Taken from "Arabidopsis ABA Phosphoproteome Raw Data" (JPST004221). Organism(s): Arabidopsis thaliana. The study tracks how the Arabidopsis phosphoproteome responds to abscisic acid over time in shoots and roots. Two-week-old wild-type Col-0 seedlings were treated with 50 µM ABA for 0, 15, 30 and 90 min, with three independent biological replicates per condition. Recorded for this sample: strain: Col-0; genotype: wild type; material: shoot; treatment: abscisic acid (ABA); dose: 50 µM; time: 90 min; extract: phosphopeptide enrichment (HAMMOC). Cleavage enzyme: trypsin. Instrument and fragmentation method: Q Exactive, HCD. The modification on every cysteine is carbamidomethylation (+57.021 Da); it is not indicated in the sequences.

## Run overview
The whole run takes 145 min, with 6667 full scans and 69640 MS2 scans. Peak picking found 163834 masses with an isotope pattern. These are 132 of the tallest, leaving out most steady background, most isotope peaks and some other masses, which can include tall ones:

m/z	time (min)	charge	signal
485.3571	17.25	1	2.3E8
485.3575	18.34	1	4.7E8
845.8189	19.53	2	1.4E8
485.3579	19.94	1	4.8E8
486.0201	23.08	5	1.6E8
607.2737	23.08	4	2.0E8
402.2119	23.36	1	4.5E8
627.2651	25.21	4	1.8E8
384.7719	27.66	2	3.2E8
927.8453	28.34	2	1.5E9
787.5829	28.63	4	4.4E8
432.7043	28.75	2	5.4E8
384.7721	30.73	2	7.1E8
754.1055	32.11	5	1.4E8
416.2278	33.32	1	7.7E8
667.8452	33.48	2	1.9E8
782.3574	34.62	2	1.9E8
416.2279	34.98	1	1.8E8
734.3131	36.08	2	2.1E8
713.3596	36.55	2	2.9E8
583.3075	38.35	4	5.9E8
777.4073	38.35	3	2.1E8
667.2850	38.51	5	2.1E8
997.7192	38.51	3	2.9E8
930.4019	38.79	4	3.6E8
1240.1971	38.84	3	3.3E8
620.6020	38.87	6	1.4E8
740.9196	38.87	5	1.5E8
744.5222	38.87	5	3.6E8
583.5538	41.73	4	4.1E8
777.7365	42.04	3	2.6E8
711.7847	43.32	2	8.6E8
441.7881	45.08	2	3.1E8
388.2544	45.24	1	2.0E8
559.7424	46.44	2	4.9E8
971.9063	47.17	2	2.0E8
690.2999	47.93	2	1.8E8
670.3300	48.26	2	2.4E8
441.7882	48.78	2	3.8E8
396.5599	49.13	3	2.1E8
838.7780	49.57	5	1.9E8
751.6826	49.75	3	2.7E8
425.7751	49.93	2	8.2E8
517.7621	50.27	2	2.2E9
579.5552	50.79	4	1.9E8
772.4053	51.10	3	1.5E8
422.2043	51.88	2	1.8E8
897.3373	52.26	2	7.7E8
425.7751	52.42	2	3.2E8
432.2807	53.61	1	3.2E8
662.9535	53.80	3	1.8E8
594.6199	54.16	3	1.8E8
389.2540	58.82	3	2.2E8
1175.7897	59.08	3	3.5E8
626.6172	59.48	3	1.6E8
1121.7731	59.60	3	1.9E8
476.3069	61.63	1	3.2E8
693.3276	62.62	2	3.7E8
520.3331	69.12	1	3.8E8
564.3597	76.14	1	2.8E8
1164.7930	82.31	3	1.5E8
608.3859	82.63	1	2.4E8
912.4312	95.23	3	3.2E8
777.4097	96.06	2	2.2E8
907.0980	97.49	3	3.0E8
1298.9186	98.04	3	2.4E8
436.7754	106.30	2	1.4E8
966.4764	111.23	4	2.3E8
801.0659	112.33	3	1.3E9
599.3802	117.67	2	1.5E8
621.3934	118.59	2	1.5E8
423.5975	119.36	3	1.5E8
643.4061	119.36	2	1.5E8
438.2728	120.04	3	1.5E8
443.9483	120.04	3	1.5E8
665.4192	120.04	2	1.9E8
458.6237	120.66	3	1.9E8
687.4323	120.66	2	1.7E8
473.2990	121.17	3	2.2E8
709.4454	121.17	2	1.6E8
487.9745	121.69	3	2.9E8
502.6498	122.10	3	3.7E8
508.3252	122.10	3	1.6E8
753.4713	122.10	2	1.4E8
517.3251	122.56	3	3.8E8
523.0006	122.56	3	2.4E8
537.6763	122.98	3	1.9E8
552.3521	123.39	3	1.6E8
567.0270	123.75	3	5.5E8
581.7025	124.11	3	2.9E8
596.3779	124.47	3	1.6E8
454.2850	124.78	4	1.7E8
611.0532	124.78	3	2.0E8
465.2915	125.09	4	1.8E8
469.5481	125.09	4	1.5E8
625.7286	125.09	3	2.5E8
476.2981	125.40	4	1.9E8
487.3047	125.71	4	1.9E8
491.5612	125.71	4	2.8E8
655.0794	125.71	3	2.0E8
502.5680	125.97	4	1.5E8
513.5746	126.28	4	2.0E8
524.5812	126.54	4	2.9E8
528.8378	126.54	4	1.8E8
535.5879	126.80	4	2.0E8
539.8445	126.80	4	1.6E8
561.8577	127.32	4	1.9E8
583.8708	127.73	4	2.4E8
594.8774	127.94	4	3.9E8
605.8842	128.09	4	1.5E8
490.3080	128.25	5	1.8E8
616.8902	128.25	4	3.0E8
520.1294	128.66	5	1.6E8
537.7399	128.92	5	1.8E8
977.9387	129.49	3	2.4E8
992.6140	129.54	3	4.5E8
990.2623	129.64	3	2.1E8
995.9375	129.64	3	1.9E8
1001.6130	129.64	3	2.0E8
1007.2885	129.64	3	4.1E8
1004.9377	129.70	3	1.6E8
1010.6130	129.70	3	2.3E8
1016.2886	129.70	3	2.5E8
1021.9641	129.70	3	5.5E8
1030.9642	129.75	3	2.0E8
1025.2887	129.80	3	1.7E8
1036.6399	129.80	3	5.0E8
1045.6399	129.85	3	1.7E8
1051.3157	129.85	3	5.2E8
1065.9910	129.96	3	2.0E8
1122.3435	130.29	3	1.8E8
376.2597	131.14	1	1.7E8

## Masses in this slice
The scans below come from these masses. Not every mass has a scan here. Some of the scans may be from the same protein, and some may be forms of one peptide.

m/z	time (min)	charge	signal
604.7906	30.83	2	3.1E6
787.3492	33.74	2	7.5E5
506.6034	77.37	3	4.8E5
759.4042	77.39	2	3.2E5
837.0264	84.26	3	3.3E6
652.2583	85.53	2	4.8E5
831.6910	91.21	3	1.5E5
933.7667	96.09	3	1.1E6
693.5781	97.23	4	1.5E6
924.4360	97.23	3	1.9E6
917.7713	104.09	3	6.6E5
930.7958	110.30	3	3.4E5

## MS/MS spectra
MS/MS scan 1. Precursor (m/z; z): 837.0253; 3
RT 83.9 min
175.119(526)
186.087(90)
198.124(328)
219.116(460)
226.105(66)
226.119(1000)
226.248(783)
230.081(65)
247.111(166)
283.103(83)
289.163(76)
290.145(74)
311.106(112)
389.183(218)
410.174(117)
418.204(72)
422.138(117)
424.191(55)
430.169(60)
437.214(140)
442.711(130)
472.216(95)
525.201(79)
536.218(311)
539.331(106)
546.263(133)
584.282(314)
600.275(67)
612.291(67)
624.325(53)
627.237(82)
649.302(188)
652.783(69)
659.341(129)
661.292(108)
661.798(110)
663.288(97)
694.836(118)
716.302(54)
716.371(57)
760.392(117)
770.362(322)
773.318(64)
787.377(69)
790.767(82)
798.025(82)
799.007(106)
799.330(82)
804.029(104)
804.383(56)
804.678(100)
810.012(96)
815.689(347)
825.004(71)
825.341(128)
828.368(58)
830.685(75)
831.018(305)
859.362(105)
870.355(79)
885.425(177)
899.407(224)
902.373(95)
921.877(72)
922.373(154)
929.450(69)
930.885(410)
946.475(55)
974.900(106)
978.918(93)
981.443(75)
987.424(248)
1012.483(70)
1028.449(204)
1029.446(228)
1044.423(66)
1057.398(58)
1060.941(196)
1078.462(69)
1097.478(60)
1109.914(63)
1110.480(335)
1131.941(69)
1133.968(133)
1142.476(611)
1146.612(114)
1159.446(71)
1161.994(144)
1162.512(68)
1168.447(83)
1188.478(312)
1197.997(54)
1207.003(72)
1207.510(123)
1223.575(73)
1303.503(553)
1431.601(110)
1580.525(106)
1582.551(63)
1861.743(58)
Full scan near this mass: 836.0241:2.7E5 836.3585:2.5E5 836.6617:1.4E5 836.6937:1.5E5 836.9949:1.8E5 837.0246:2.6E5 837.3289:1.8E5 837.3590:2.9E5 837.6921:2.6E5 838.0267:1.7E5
Likeliest peptide: PQYM[+15.9949]IGSGNNKDCEEWFFDR
Confidence in the match: 99%
Protein: Chloroplast stem-loop binding protein of 41 kDa a, chloroplastic (CSP41A, Q9LYA9)
Assigned peaks:
mz,ion
226.119,b2+
1142.476,y18++
1303.503,y9+
175.119,y1+
930.885,y15++
815.689,precursor-CH4SO+++
1110.480,y18-CH4SO++
198.124,a2+
770.362,y5+
584.282,y4+
1188.478,y8+
536.218,b4+
831.018,precursor-H2O+++
987.424,y16++
1029.446,y7+ 13C
899.407,y6+
389.183,b3+
1028.449,y7+
1060.941,y17++
649.302,b5+
922.373,y15-NH3++
437.214,y3+
1133.968,y18-NH3++
410.174,internal-FFD
311.106,internal-YM[+15.9949]
661.798,b12++ 13C
1431.601,y10+
661.292,b12++
902.373,y14++
472.216,b4-CH4SO+
978.918,y16-NH3++
870.355,b15++
290.145,y2+
921.877,y15-H2O++
1078.462,b10+
652.783,b12-NH3++
773.318,y11++
424.191,internal-YM[+15.9949]I
1197.997,y19-NH3++
716.302,y10++

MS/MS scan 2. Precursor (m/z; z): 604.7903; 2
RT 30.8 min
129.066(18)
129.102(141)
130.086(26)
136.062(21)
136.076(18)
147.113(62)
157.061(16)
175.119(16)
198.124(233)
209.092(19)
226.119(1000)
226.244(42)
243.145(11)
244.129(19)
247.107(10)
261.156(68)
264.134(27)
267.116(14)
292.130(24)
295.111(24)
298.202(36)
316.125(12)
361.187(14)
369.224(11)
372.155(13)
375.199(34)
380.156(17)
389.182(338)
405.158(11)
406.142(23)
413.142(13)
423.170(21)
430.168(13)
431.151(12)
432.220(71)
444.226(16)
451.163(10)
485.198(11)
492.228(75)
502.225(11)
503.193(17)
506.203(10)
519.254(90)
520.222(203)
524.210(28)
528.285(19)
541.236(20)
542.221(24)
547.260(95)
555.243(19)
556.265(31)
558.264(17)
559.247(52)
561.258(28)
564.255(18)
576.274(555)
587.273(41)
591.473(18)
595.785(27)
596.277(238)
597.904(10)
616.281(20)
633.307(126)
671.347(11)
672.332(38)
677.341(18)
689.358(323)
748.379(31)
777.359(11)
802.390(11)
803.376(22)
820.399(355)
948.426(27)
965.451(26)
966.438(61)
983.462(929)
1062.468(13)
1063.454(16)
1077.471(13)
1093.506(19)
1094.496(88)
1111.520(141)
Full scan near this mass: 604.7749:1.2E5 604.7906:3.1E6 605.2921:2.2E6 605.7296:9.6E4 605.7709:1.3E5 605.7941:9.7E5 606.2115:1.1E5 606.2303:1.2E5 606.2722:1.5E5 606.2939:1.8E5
Likeliest peptide: PQYMIGSGNNK
Confidence in the match: 99%
Protein: Chloroplast stem-loop binding protein of 41 kDa a, chloroplastic (CSP41A, Q9LYA9)
Assigned peaks:
mz,ion
226.119,b2+
983.462,y9+
576.274,y6+
820.399,y8+
389.182,b3+
689.358,y7+
596.277,precursor-NH3++
198.124,a2+
520.222,b4+
129.102,y1-H2O+
1111.520,y10+
633.307,b5+
547.260,y10-H2O++
519.254,y5+
1094.496,y10-NH3+
492.228,a4+
432.220,y4+
261.156,y2+
147.113,y1+
966.438,y9-NH3+
559.247,y6-NH3+
672.332,y7-NH3+
375.199,y3+
556.265,y10++
264.134,internal-QY-CO
948.426,b9+
595.785,precursor-H2O++
130.086,y1-NH3+
965.451,y9-H2O+
292.130,internal-QY
295.111,internal-YM
803.376,y8-NH3+
423.170,internal-QYM
616.281,b5-NH3+
244.129,y2-NH3+
1093.506,y10-H2O+
209.092,b2-NH3+
136.076,imm Y
558.264,y6-H2O+
503.193,b4-NH3+
361.187,a3+
267.116,internal-YM-CO
372.155,b3-NH3+
1062.468,b10+
316.125,internal-GSGN
243.145,y2-H2O+
671.347,y7-H2O+
502.225,y5-NH3+
777.359,b7+
802.390,y8-H2O+

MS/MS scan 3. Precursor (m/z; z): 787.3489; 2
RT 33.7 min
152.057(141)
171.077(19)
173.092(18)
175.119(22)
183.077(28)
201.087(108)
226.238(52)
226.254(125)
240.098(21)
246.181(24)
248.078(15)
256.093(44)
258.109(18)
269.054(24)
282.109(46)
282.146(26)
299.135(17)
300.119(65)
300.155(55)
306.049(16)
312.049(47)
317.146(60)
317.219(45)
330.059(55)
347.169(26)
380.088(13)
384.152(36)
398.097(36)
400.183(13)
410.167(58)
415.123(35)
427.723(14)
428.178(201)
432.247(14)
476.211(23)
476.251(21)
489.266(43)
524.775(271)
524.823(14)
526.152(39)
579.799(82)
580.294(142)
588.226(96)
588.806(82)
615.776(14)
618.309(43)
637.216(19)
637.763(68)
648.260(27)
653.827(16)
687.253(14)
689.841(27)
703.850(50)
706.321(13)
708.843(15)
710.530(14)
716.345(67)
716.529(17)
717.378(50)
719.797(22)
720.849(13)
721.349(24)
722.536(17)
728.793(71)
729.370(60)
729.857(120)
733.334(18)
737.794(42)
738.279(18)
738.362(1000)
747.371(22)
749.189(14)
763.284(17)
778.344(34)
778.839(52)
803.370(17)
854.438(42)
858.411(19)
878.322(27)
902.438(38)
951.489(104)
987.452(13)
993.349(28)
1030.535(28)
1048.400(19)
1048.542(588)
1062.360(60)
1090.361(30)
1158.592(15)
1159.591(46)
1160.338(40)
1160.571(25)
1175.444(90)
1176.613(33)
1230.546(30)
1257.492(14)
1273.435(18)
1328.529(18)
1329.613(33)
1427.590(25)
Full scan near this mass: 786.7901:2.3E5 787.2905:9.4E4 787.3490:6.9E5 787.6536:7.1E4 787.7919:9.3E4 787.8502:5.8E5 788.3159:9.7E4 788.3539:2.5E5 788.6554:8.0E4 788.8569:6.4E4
Likeliest peptide: S[+79.9663]TEQPPHVEGDAVK
Confidence in the match: 98%
Protein: Chloroplast stem-loop binding protein of 41 kDa a, chloroplastic (CSP41A, Q9LYA9)
Assigned peaks:
mz,ion
738.362,precursor-H3PO4++
1048.542,y10+
524.775,y10++
428.178,b4-H3PO4+
580.294,y11-NH3++
951.489,y9+
588.806,y11++
579.799,y11-H2O++
300.119,b3-H3PO4+
778.839,precursor-NH3++
717.378,y7+
703.850,y13++
1159.591,y11-NH3+
317.219,y3+
489.266,y5+
618.309,y6+
854.438,y8+
526.152,b4+
398.097,b3+
778.344,precursor-H2O++
1329.613,b13-H3PO4+
1176.613,y11+
1230.546,b12-H3PO4+
1030.535,y10-H2O+
1427.590,b13+
269.054,b2+
246.181,y2+
476.251,y9++
240.098,internal-EQ-H2O
858.411,b8-H3PO4+
171.077,b2-H3PO4+
258.109,internal-EQ
1328.529,b12+
1158.592,y11-H2O+
427.723,y8++
432.247,y4+
1257.492,b11+
615.776,b12-H3PO4++
380.088,b3-H2O+
987.452,b9-H3PO4+

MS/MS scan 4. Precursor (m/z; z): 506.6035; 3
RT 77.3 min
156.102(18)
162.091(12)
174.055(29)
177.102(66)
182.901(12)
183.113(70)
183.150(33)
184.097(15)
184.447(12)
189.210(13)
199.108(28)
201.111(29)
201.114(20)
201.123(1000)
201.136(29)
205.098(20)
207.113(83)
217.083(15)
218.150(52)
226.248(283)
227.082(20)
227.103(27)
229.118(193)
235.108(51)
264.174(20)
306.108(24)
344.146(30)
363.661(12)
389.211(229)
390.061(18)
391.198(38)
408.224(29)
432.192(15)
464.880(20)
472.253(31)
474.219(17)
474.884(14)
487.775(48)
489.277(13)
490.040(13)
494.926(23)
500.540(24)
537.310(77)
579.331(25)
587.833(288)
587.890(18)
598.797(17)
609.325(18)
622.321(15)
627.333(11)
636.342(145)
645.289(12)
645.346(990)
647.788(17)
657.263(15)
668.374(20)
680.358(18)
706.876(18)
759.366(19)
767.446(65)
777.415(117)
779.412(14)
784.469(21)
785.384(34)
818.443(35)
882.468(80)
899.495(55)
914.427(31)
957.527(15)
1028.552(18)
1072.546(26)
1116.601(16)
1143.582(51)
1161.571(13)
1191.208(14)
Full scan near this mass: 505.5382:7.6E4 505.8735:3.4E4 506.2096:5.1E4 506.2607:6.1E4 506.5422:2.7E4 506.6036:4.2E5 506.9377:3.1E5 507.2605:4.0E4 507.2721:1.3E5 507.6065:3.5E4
Likeliest peptide: DLDTVRPVVDW[+3.9949]AK
Confidence in the match: 90%
Protein: Chloroplast stem-loop binding protein of 41 kDa a, chloroplastic (CSP41A, Q9LYA9)
Assigned peaks:
mz,ion
201.123,a2+
645.346,y11++
587.833,y10++
229.118,b2+
636.342,y11-H2O++
537.310,y9++
218.150,y2+
487.775,y8++
391.198,y3-NH3+
818.443,y7+
472.253,internal-DTVR
344.146,b3+
408.224,y3+
306.108,internal-DW[+3.9949]
217.083,internal-DT
622.321,y5+
779.412,b7-H2O+
489.277,b9-H2O++

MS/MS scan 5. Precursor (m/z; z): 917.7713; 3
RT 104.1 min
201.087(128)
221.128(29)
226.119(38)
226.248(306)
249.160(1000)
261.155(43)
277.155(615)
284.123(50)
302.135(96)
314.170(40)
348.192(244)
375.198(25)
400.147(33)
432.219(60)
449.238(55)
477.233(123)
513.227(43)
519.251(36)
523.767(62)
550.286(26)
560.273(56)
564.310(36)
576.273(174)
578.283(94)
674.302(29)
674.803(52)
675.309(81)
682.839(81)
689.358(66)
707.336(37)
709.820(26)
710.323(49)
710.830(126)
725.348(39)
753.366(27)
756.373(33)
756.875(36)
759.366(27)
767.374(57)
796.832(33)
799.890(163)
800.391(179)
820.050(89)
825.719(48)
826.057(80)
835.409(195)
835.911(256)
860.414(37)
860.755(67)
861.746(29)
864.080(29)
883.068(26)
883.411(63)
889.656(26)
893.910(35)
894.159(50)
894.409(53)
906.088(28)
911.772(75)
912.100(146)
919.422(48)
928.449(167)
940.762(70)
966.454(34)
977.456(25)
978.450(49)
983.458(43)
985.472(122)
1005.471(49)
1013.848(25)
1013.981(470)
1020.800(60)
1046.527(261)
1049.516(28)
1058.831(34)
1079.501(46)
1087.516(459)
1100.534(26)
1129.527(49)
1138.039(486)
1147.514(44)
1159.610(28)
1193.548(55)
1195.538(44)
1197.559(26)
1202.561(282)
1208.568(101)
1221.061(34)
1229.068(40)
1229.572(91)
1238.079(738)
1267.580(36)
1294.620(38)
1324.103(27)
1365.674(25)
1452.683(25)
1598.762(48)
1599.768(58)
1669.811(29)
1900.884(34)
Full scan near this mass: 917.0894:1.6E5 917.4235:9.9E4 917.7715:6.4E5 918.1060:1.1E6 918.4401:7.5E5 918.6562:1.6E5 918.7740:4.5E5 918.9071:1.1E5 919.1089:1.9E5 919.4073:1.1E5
Against scan 2, the neutral mass is about 1542.73 Da heavier. The peaks in common include that scan's y2+, y3+, y4+, y5+, y6+, y7+ and y9+.
Likeliest peptide: YLAETFGNWASFRPQYMIGSGNNK
Confidence in the match: 99%
Protein: Chloroplast stem-loop binding protein of 41 kDa a, chloroplastic (CSP41A, Q9LYA9)
Assigned peaks:
mz,ion
249.160,a2+
1238.079,y22++
277.155,b2+
1138.039,y20++
1013.981,y18++
1087.516,y19++
1202.561,y21++
835.911,y15++ 13C
348.192,b3+
835.409,y15++
800.391,y14++ 13C
576.273,y6+
928.449,y16++
799.890,y14++
912.100,precursor-NH3+++
201.087,internal-AE
477.233,b4+
985.472,y17++
1208.568,y11+
302.135,internal-AET
578.283,b5+
1229.572,y22-NH3++
682.839,y12++
826.057,y22+++ 13C
911.772,precursor-H2O+++
689.358,y7+
432.219,y4+
1599.768,y14+ 13C
560.273,b5-H2O+
1193.548,y21-H2O++
449.238,a4+
284.123,internal-AET-H2O
1005.471,y18-NH3++
1129.527,y20-NH3++
825.719,y22+++
1598.762,y14+
261.155,y2+
983.458,y9+
1229.068,y22-H2O++
314.170,internal-LAE
725.348,b6+
1294.620,y23++
226.119,internal-PQ
707.336,b6-H2O+
756.875,y13++ 13C
519.251,y5+
966.454,b16++
756.373,y13++
1669.811,y15+
550.286,a5+
375.198,y3+

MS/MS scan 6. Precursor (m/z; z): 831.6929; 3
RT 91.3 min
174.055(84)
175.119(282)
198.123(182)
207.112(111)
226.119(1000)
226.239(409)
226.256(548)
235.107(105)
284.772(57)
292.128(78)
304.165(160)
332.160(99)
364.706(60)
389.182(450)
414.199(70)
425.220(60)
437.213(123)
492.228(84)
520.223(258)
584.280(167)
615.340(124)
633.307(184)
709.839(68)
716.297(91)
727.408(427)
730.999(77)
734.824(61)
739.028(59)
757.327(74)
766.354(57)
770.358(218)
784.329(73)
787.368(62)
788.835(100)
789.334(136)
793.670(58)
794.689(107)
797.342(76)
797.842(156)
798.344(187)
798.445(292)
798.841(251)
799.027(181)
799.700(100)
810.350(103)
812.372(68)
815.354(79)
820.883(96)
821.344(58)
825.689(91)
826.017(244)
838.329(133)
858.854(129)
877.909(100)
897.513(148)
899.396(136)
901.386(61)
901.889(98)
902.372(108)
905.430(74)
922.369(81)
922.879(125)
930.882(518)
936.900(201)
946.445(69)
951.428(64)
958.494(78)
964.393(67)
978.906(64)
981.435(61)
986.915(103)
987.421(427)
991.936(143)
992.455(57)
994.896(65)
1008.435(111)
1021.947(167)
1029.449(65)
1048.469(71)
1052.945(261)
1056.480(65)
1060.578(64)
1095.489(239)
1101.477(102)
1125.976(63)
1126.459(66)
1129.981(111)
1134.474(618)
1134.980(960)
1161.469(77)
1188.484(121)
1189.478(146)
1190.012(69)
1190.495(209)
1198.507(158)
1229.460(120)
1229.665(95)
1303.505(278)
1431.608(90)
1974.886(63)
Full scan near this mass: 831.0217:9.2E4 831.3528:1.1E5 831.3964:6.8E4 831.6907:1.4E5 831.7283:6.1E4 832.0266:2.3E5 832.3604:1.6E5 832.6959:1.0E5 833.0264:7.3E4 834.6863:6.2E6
Compared with scan 1, the neutral mass is about 16.00 Da lighter. The peaks in common include that scan's y6+, y8+, y9+, y10+, y10++, y14++, y15++ and y16++. Moved by the same mass, divided by the ion's charge: that scan's b4+ to 520.223, b5+ to 633.307, y17++ to 1052.945, y18++ to 1134.474.
Likeliest peptide: PQYMIGSGNNKDCEEWFFDR
Confidence in the match: 99%
Protein: Chloroplast stem-loop binding protein of 41 kDa a, chloroplastic (CSP41A, Q9LYA9)
Assigned peaks:
mz,ion
226.119,b2+
1134.980,y18++ 13C
1134.474,y18++
930.882,y15++
389.182,b3+
987.421,y16++
175.119,y1+
1303.505,y9+
1052.945,y17++
520.223,b4+
798.841,b14++ 13C2
826.017,precursor-NH3+++
770.358,y5+
798.344,b14++ 13C
633.307,b5+
198.123,a2+
584.280,y4+
1198.507,y19++
797.842,b14++
1189.478,y8+ 13C
789.334,b14-NH3++
899.396,y6+
858.854,y13++
922.879,y15-NH3++ 13C
437.213,y3+
1188.484,y8+
902.372,y14++
788.835,b14-H2O++
716.297,y10++
825.689,precursor-H2O+++
1431.608,y10+
492.228,a4+
922.369,y15-NH3++
292.128,internal-QY
1190.012,y19-NH3++
978.906,y16-NH3++
1125.976,y18-NH3++
821.344,y12-H2O++

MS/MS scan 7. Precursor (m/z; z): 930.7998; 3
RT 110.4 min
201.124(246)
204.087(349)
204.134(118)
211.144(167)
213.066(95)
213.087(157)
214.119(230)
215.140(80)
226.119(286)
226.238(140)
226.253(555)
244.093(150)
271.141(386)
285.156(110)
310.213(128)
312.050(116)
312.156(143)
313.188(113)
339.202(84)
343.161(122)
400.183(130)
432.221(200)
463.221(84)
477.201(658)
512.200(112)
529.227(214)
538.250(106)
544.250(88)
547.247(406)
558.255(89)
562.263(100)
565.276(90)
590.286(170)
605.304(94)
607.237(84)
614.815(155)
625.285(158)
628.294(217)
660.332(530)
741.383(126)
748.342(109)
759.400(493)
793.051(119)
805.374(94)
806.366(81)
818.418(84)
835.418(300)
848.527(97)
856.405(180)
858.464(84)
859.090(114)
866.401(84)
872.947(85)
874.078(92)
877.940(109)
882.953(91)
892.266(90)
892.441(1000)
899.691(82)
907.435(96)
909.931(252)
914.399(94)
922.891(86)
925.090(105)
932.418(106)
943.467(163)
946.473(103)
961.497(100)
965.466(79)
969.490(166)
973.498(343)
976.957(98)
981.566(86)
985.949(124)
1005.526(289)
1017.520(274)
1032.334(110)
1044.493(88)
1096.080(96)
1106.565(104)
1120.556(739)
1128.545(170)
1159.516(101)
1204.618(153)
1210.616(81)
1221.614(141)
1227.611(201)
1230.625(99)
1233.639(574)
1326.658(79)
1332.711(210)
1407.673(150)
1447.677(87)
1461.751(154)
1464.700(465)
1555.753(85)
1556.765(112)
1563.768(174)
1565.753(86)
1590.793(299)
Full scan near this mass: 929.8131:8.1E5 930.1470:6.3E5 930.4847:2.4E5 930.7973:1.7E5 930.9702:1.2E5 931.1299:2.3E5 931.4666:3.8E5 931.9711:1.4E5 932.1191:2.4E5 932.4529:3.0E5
Likeliest peptide: TVW[+3.9949]GNPANVANVVGGETFDVVLDNNGK
Confidence in the match: 85%
Other contenders: none of these - 15%
Protein: Chloroplast stem-loop binding protein of 41 kDa a, chloroplastic (CSP41A, Q9LYA9)
Assigned peaks:
mz,ion
1120.556,y10+
660.332,y6+
759.400,y7+
1464.700,y14+
547.247,y5+
973.498,y9+
201.124,b2+
214.119,internal-VGG
1227.611,b12+
432.221,y4+
1563.768,y15+
1128.545,b11+
943.467,b9+
244.093,internal-GGE
1407.673,y13+
1221.614,y11+
741.383,y7-H2O+
343.161,internal-LDN
204.134,y2+
313.188,internal-NVV
285.156,internal-ANV
562.263,b5+
544.250,b5-H2O+
1447.677,y14-NH3+
858.464,y8+
463.221,internal-TFDV

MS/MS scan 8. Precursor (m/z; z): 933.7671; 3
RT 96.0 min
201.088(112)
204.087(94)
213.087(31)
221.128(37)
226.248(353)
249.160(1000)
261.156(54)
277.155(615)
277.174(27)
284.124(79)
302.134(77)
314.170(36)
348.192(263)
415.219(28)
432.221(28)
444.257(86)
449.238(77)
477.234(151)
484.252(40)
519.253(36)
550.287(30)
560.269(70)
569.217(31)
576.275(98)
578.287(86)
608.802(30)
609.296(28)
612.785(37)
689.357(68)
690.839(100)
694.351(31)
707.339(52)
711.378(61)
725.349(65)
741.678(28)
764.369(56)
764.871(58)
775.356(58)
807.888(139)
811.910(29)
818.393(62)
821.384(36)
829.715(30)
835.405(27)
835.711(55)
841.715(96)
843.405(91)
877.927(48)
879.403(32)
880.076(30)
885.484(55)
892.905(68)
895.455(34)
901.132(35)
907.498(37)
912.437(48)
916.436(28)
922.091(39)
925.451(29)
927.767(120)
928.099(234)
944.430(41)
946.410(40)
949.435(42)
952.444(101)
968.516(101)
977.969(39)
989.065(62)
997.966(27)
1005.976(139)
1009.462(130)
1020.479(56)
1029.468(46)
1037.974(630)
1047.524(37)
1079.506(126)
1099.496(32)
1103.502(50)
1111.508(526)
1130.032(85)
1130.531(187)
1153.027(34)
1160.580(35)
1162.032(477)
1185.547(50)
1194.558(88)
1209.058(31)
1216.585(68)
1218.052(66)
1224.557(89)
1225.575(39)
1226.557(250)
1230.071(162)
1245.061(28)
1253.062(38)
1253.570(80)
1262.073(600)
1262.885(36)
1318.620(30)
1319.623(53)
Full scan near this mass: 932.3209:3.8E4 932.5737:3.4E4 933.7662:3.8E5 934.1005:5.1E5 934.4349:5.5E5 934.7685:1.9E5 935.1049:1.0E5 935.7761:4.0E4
Compared with scan 5, this peptide measures about 47.99 Da heavier. The peaks in common include that scan's b4+, b5+, b6+, y2+, y4+, y5+, y6+ and y7+. Shifted by that mass, divided by the ion's charge: that scan's y16++ to 952.444, y17++ to 1009.462, y18++ to 1037.974, y19++ to 1111.508, y20++ to 1162.032.
Likeliest peptide: YLAETFGNW[+31.9898]ASFRPQYM[+15.9949]IGSGNNK
Confidence in the match: 90%
Protein: Chloroplast stem-loop binding protein of 41 kDa a, chloroplastic (CSP41A, Q9LYA9)
Assigned peaks:
mz,ion
249.160,a2+
1037.974,y18++
277.155,b2+
1262.073,y22++
1111.508,y19++
1162.032,y20++
348.192,b3+
1226.557,y21++
928.099,precursor-NH3+++
1130.531,y20-CH4SO++ 13C
1230.071,y22-CH4SO++
477.234,b4+
1005.976,y18-CH4SO++
807.888,y14++
1009.462,y17++
1079.506,y19-CH4SO++
927.767,precursor-H2O+++
201.088,internal-AE
952.444,y16++
690.839,y12++
576.275,y6+
841.715,y22+++
843.405,y15++
1224.557,y11+
1194.558,y21-CH4SO++
578.287,b5+
1130.032,y20-CH4SO++
1253.570,y22-NH3++
284.124,internal-AET-H2O
302.134,internal-AET
449.238,a4+
560.269,b5-H2O+
689.357,y7+
1218.052,y21-NH3++
725.349,b6+
764.871,y13++ 13C
764.369,y13++
261.156,y2+
707.339,b6-H2O+
1103.502,b18-H2O++
912.437,precursor-CH4SO+++
1029.468,y18-NH3++
1253.062,y22-H2O++
612.785,y11++
314.170,internal-LAE
519.253,y5+
1153.027,y20-H2O++
1318.620,y23++
550.287,a5+
432.221,y4+
415.219,internal-LAET

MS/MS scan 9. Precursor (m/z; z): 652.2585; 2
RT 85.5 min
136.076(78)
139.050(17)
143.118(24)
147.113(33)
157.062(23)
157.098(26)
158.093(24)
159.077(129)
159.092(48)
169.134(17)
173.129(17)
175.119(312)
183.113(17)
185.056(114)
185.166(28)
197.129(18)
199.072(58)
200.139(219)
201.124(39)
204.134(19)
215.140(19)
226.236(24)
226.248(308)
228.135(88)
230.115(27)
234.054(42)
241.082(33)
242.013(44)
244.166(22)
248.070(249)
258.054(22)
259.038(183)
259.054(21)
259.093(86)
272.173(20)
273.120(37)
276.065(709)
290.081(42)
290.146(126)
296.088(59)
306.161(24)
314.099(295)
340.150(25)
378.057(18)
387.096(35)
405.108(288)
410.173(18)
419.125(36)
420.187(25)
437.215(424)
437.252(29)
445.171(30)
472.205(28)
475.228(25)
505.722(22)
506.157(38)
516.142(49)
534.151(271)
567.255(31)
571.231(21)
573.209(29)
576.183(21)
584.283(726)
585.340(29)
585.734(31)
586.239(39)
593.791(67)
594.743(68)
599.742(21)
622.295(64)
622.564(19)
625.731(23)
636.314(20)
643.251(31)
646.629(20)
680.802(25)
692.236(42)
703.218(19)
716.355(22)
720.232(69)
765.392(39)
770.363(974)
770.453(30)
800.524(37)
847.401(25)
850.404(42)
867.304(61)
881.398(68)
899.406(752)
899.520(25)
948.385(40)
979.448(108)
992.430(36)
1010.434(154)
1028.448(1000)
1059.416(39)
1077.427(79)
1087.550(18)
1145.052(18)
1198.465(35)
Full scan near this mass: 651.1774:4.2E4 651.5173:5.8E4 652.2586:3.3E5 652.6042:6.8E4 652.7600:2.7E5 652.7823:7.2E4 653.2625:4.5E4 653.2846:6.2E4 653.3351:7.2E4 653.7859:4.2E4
Compared with scan 6, the neutral mass is about 1189.55 Da lighter. The peaks in common include that scan's y1+, y3+, y4+, y5+ and y6+.
Likeliest peptide: DCEEWFFDR
Confidence in the match: 99%
Protein: Chloroplast stem-loop binding protein of 41 kDa a, chloroplastic (CSP41A, Q9LYA9)
Assigned peaks:
mz,ion
1028.448,y7+
770.363,y5+
899.406,y6+
584.283,y4+
276.065,b2+
437.215,y3+
175.119,y1+
405.108,b3+
534.151,b4+
248.070,a2+
1010.434,y7-H2O+
290.146,y2+
259.093,internal-EE
720.232,b5+
594.743,y8++
881.398,y6-H2O+
867.304,b6+
516.142,b4-H2O+
159.092,imm W
290.081,internal-CE
692.236,a5+
586.239,y8-H2O++ 13C
506.157,a4+
273.120,y2-NH3+
419.125,internal-CEE
387.096,b3-H2O+
241.082,internal-EE-H2O
567.255,y4-NH3+
585.734,y8-H2O++
643.251,precursor-H2O++
445.171,internal-EEW
420.187,y3-NH3+
158.093,y1-NH3+
258.054,b2-H2O+
505.722,y7-H2O++
410.173,internal-FFD

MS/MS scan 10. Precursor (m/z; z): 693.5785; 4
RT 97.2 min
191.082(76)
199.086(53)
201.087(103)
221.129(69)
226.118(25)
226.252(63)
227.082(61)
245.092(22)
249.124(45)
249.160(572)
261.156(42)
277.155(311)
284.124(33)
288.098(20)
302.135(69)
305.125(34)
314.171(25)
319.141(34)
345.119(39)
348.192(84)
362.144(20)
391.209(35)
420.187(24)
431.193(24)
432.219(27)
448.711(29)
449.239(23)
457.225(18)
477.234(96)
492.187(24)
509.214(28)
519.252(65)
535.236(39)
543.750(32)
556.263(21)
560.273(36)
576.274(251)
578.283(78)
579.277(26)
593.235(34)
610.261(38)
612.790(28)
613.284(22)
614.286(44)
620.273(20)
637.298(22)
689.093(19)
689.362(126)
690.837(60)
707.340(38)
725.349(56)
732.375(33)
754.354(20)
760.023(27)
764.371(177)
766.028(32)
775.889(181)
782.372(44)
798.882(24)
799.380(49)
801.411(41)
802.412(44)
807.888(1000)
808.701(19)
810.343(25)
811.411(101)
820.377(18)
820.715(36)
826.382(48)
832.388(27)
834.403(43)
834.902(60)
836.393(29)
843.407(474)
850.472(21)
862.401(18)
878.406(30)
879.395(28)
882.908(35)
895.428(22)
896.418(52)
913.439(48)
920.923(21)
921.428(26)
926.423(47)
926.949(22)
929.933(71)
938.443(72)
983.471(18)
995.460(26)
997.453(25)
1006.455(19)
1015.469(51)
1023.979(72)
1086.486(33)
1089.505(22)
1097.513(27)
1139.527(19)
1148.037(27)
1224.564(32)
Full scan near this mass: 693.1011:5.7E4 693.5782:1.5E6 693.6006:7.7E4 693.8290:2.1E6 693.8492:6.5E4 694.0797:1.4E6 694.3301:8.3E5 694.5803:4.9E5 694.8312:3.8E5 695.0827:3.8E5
Relative to scan 5, this peptide measures about 19.99 Da heavier. The peaks in common include scan 5's b4+, b5+, b6+, y2+, y4+, y5+, y6+ and y7+. Shifted by that mass, divided by the ion's charge: scan 5's y16++ to 938.443, y17++ to 995.460, y18++ to 1023.979, y19++ to 1097.513, y20++ to 1148.037.
Likeliest peptide: YLAETFGNW[+3.9949]ASFRPQYM[+15.9949]IGSGNNK
Confidence in the match: 90%
Protein: Chloroplast stem-loop binding protein of 41 kDa a, chloroplastic (CSP41A, Q9LYA9)
Assigned peaks:
mz,ion
807.888,y14++
249.160,a2+
843.407,y15++
277.155,b2+
576.274,y6+
775.889,y14-CH4SO++
764.371,y13++
689.362,y7+
201.087,internal-AE
811.411,y15-CH4SO++
477.234,b4+
348.192,b3+
578.283,b5+
1023.979,y18++
938.443,y16++
929.933,y16-NH3++
221.129,internal-TF-CO
302.135,internal-AET
519.252,y5+
690.837,y12++
834.902,y15-NH3++
725.349,b6+
896.418,b8+
1015.469,y18-NH3++
799.380,y14-NH3++
249.124,internal-TF
782.372,b7+
834.403,y15-H2O++
261.156,y2+
707.340,b6-H2O+
560.273,b5-H2O+
391.209,internal-SFR
305.125,internal-NW[+3.9949]
319.141,internal-FGN
284.124,internal-AET-H2O
732.375,y13-CH4SO++
1086.486,b9+
1224.564,y11+
878.406,b8-H2O+
836.393,y8+
612.790,y11++
879.395,b8-NH3+
509.214,internal-FGNW[+3.9949]
832.388,y22+++
432.219,y4+
1097.513,y19++
1148.037,y20++
995.460,y17++
314.171,internal-LAE
226.118,internal-PQ
798.882,y14-H2O++
420.187,internal-TFGN
449.239,a4+
1089.505,b18-H2O++
362.144,internal-GNW[+3.9949]
1139.527,b10-H2O+
808.701,y21+++

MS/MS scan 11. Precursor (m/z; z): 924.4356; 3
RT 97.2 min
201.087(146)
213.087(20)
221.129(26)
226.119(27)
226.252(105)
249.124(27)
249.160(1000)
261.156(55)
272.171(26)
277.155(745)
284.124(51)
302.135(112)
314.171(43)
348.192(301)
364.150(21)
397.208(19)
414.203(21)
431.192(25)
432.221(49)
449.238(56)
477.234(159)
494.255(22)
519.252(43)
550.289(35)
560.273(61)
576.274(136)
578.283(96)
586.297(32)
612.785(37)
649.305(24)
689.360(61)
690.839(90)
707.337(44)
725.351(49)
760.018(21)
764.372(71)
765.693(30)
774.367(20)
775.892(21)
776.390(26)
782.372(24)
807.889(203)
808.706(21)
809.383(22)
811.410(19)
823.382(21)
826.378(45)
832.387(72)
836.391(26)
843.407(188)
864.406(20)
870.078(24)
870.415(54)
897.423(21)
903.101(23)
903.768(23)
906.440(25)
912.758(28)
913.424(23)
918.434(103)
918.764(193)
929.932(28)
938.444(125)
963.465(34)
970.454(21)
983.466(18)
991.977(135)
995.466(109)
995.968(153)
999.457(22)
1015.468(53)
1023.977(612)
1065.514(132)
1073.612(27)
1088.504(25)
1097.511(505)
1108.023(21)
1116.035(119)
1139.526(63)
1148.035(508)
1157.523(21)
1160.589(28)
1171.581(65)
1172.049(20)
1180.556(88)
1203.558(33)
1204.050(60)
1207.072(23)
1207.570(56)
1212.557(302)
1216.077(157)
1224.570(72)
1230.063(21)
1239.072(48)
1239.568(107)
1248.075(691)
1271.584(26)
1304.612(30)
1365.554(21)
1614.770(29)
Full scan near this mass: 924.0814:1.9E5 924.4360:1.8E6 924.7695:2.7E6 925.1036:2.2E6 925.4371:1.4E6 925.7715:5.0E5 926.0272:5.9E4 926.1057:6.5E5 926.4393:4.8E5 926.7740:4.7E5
Same neutral mass as scan 10, at another charge and at about the same time. Shared peaks include that scan's y15++, y16++, y17++, y18++, y19++, y20++, y21+++ and y22+++.
Likeliest peptide: YLAETFGNW[+3.9949]ASFRPQYM[+15.9949]IGSGNNK
Confidence in the match: 90%
Protein: Chloroplast stem-loop binding protein of 41 kDa a, chloroplastic (CSP41A, Q9LYA9)
Assigned peaks:
mz,ion
249.160,a2+
277.155,b2+
1248.075,y22++
1023.977,y18++
1148.035,y20++
1097.511,y19++
1212.557,y21++
348.192,b3+
807.889,y14++
918.764,precursor-NH3+++
843.407,y15++
477.234,b4+
1216.077,y22-CH4SO++
995.968,y17++ 13C
201.087,internal-AE
576.274,y6+
991.977,y18-CH4SO++
1065.514,y19-CH4SO++
938.444,y16++
1116.035,y20-CH4SO++
302.135,internal-AET
995.466,y17++
1239.568,y22-NH3++
918.434,precursor-H2O+++
578.283,b5+
690.839,y12++
1180.556,y21-CH4SO++
1224.570,y11+
832.387,y22+++
764.372,y13++
1139.526,b10-H2O+
560.273,b5-H2O+
689.360,y7+
1204.050,y21-NH3++
449.238,a4+
261.156,y2+
870.415,y23+++ 13C
1015.468,y18-NH3++
284.124,internal-AET-H2O
432.221,y4+
725.351,b6+
1239.072,y22-H2O++
707.337,b6-H2O+
314.171,internal-LAE
519.252,y5+
612.785,y11++
550.289,a5+
963.465,y17-CH4SO++
1203.558,y21-H2O++
1304.612,y23++
1614.770,y14+
929.932,y16-NH3++
226.119,internal-PQ
249.124,internal-TF
221.129,internal-TF-CO
836.391,y8+
776.390,y14-CH4SO++ 13C
906.440,y16-CH4SO++
1088.504,y19-H2O++
782.372,b7+
649.305,internal-PQYM[+15.9949]I
870.078,y23+++
903.101,precursor-CH4SO+++
999.457,y9+
1157.523,b10+
775.892,y14-CH4SO++
808.706,y21+++
774.367,b13++
811.410,y15-CH4SO++

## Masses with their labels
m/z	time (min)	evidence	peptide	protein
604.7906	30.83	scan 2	PQYMIGSGNNK	CSP41A
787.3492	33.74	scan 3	S[+79.9663]TEQPPHVEGDAVK	CSP41A
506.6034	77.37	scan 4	DLDTVRPVVDW[+3.9949]AK	CSP41A
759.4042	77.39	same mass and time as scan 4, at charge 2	DLDTVRPVVDW[+3.9949]AK	CSP41A
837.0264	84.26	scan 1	PQYM[+15.9949]IGSGNNKDCEEWFFDR	CSP41A
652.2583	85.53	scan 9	DCEEWFFDR	CSP41A
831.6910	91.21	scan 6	PQYMIGSGNNKDCEEWFFDR	CSP41A
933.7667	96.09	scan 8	YLAETFGNW[+31.9898]ASFRPQYM[+15.9949]IGSGNNK	CSP41A
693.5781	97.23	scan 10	YLAETFGNW[+3.9949]ASFRPQYM[+15.9949]IGSGNNK	CSP41A
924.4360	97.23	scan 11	YLAETFGNW[+3.9949]ASFRPQYM[+15.9949]IGSGNNK	CSP41A
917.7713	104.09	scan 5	YLAETFGNWASFRPQYMIGSGNNK	CSP41A
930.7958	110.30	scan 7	TVW[+3.9949]GNPANVANVVGGETFDVVLDNNGK	CSP41A

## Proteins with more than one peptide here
- Scans 1, 2, 3, 4, 5, 6, 7, 8, 9, 10 and 11: 7 peptides of Chloroplast stem-loop binding protein of 41 kDa a, chloroplastic (CSP41A, Q9LYA9). These scans cover residues 141-180, 198-211 and 222-254 of its 406 residues.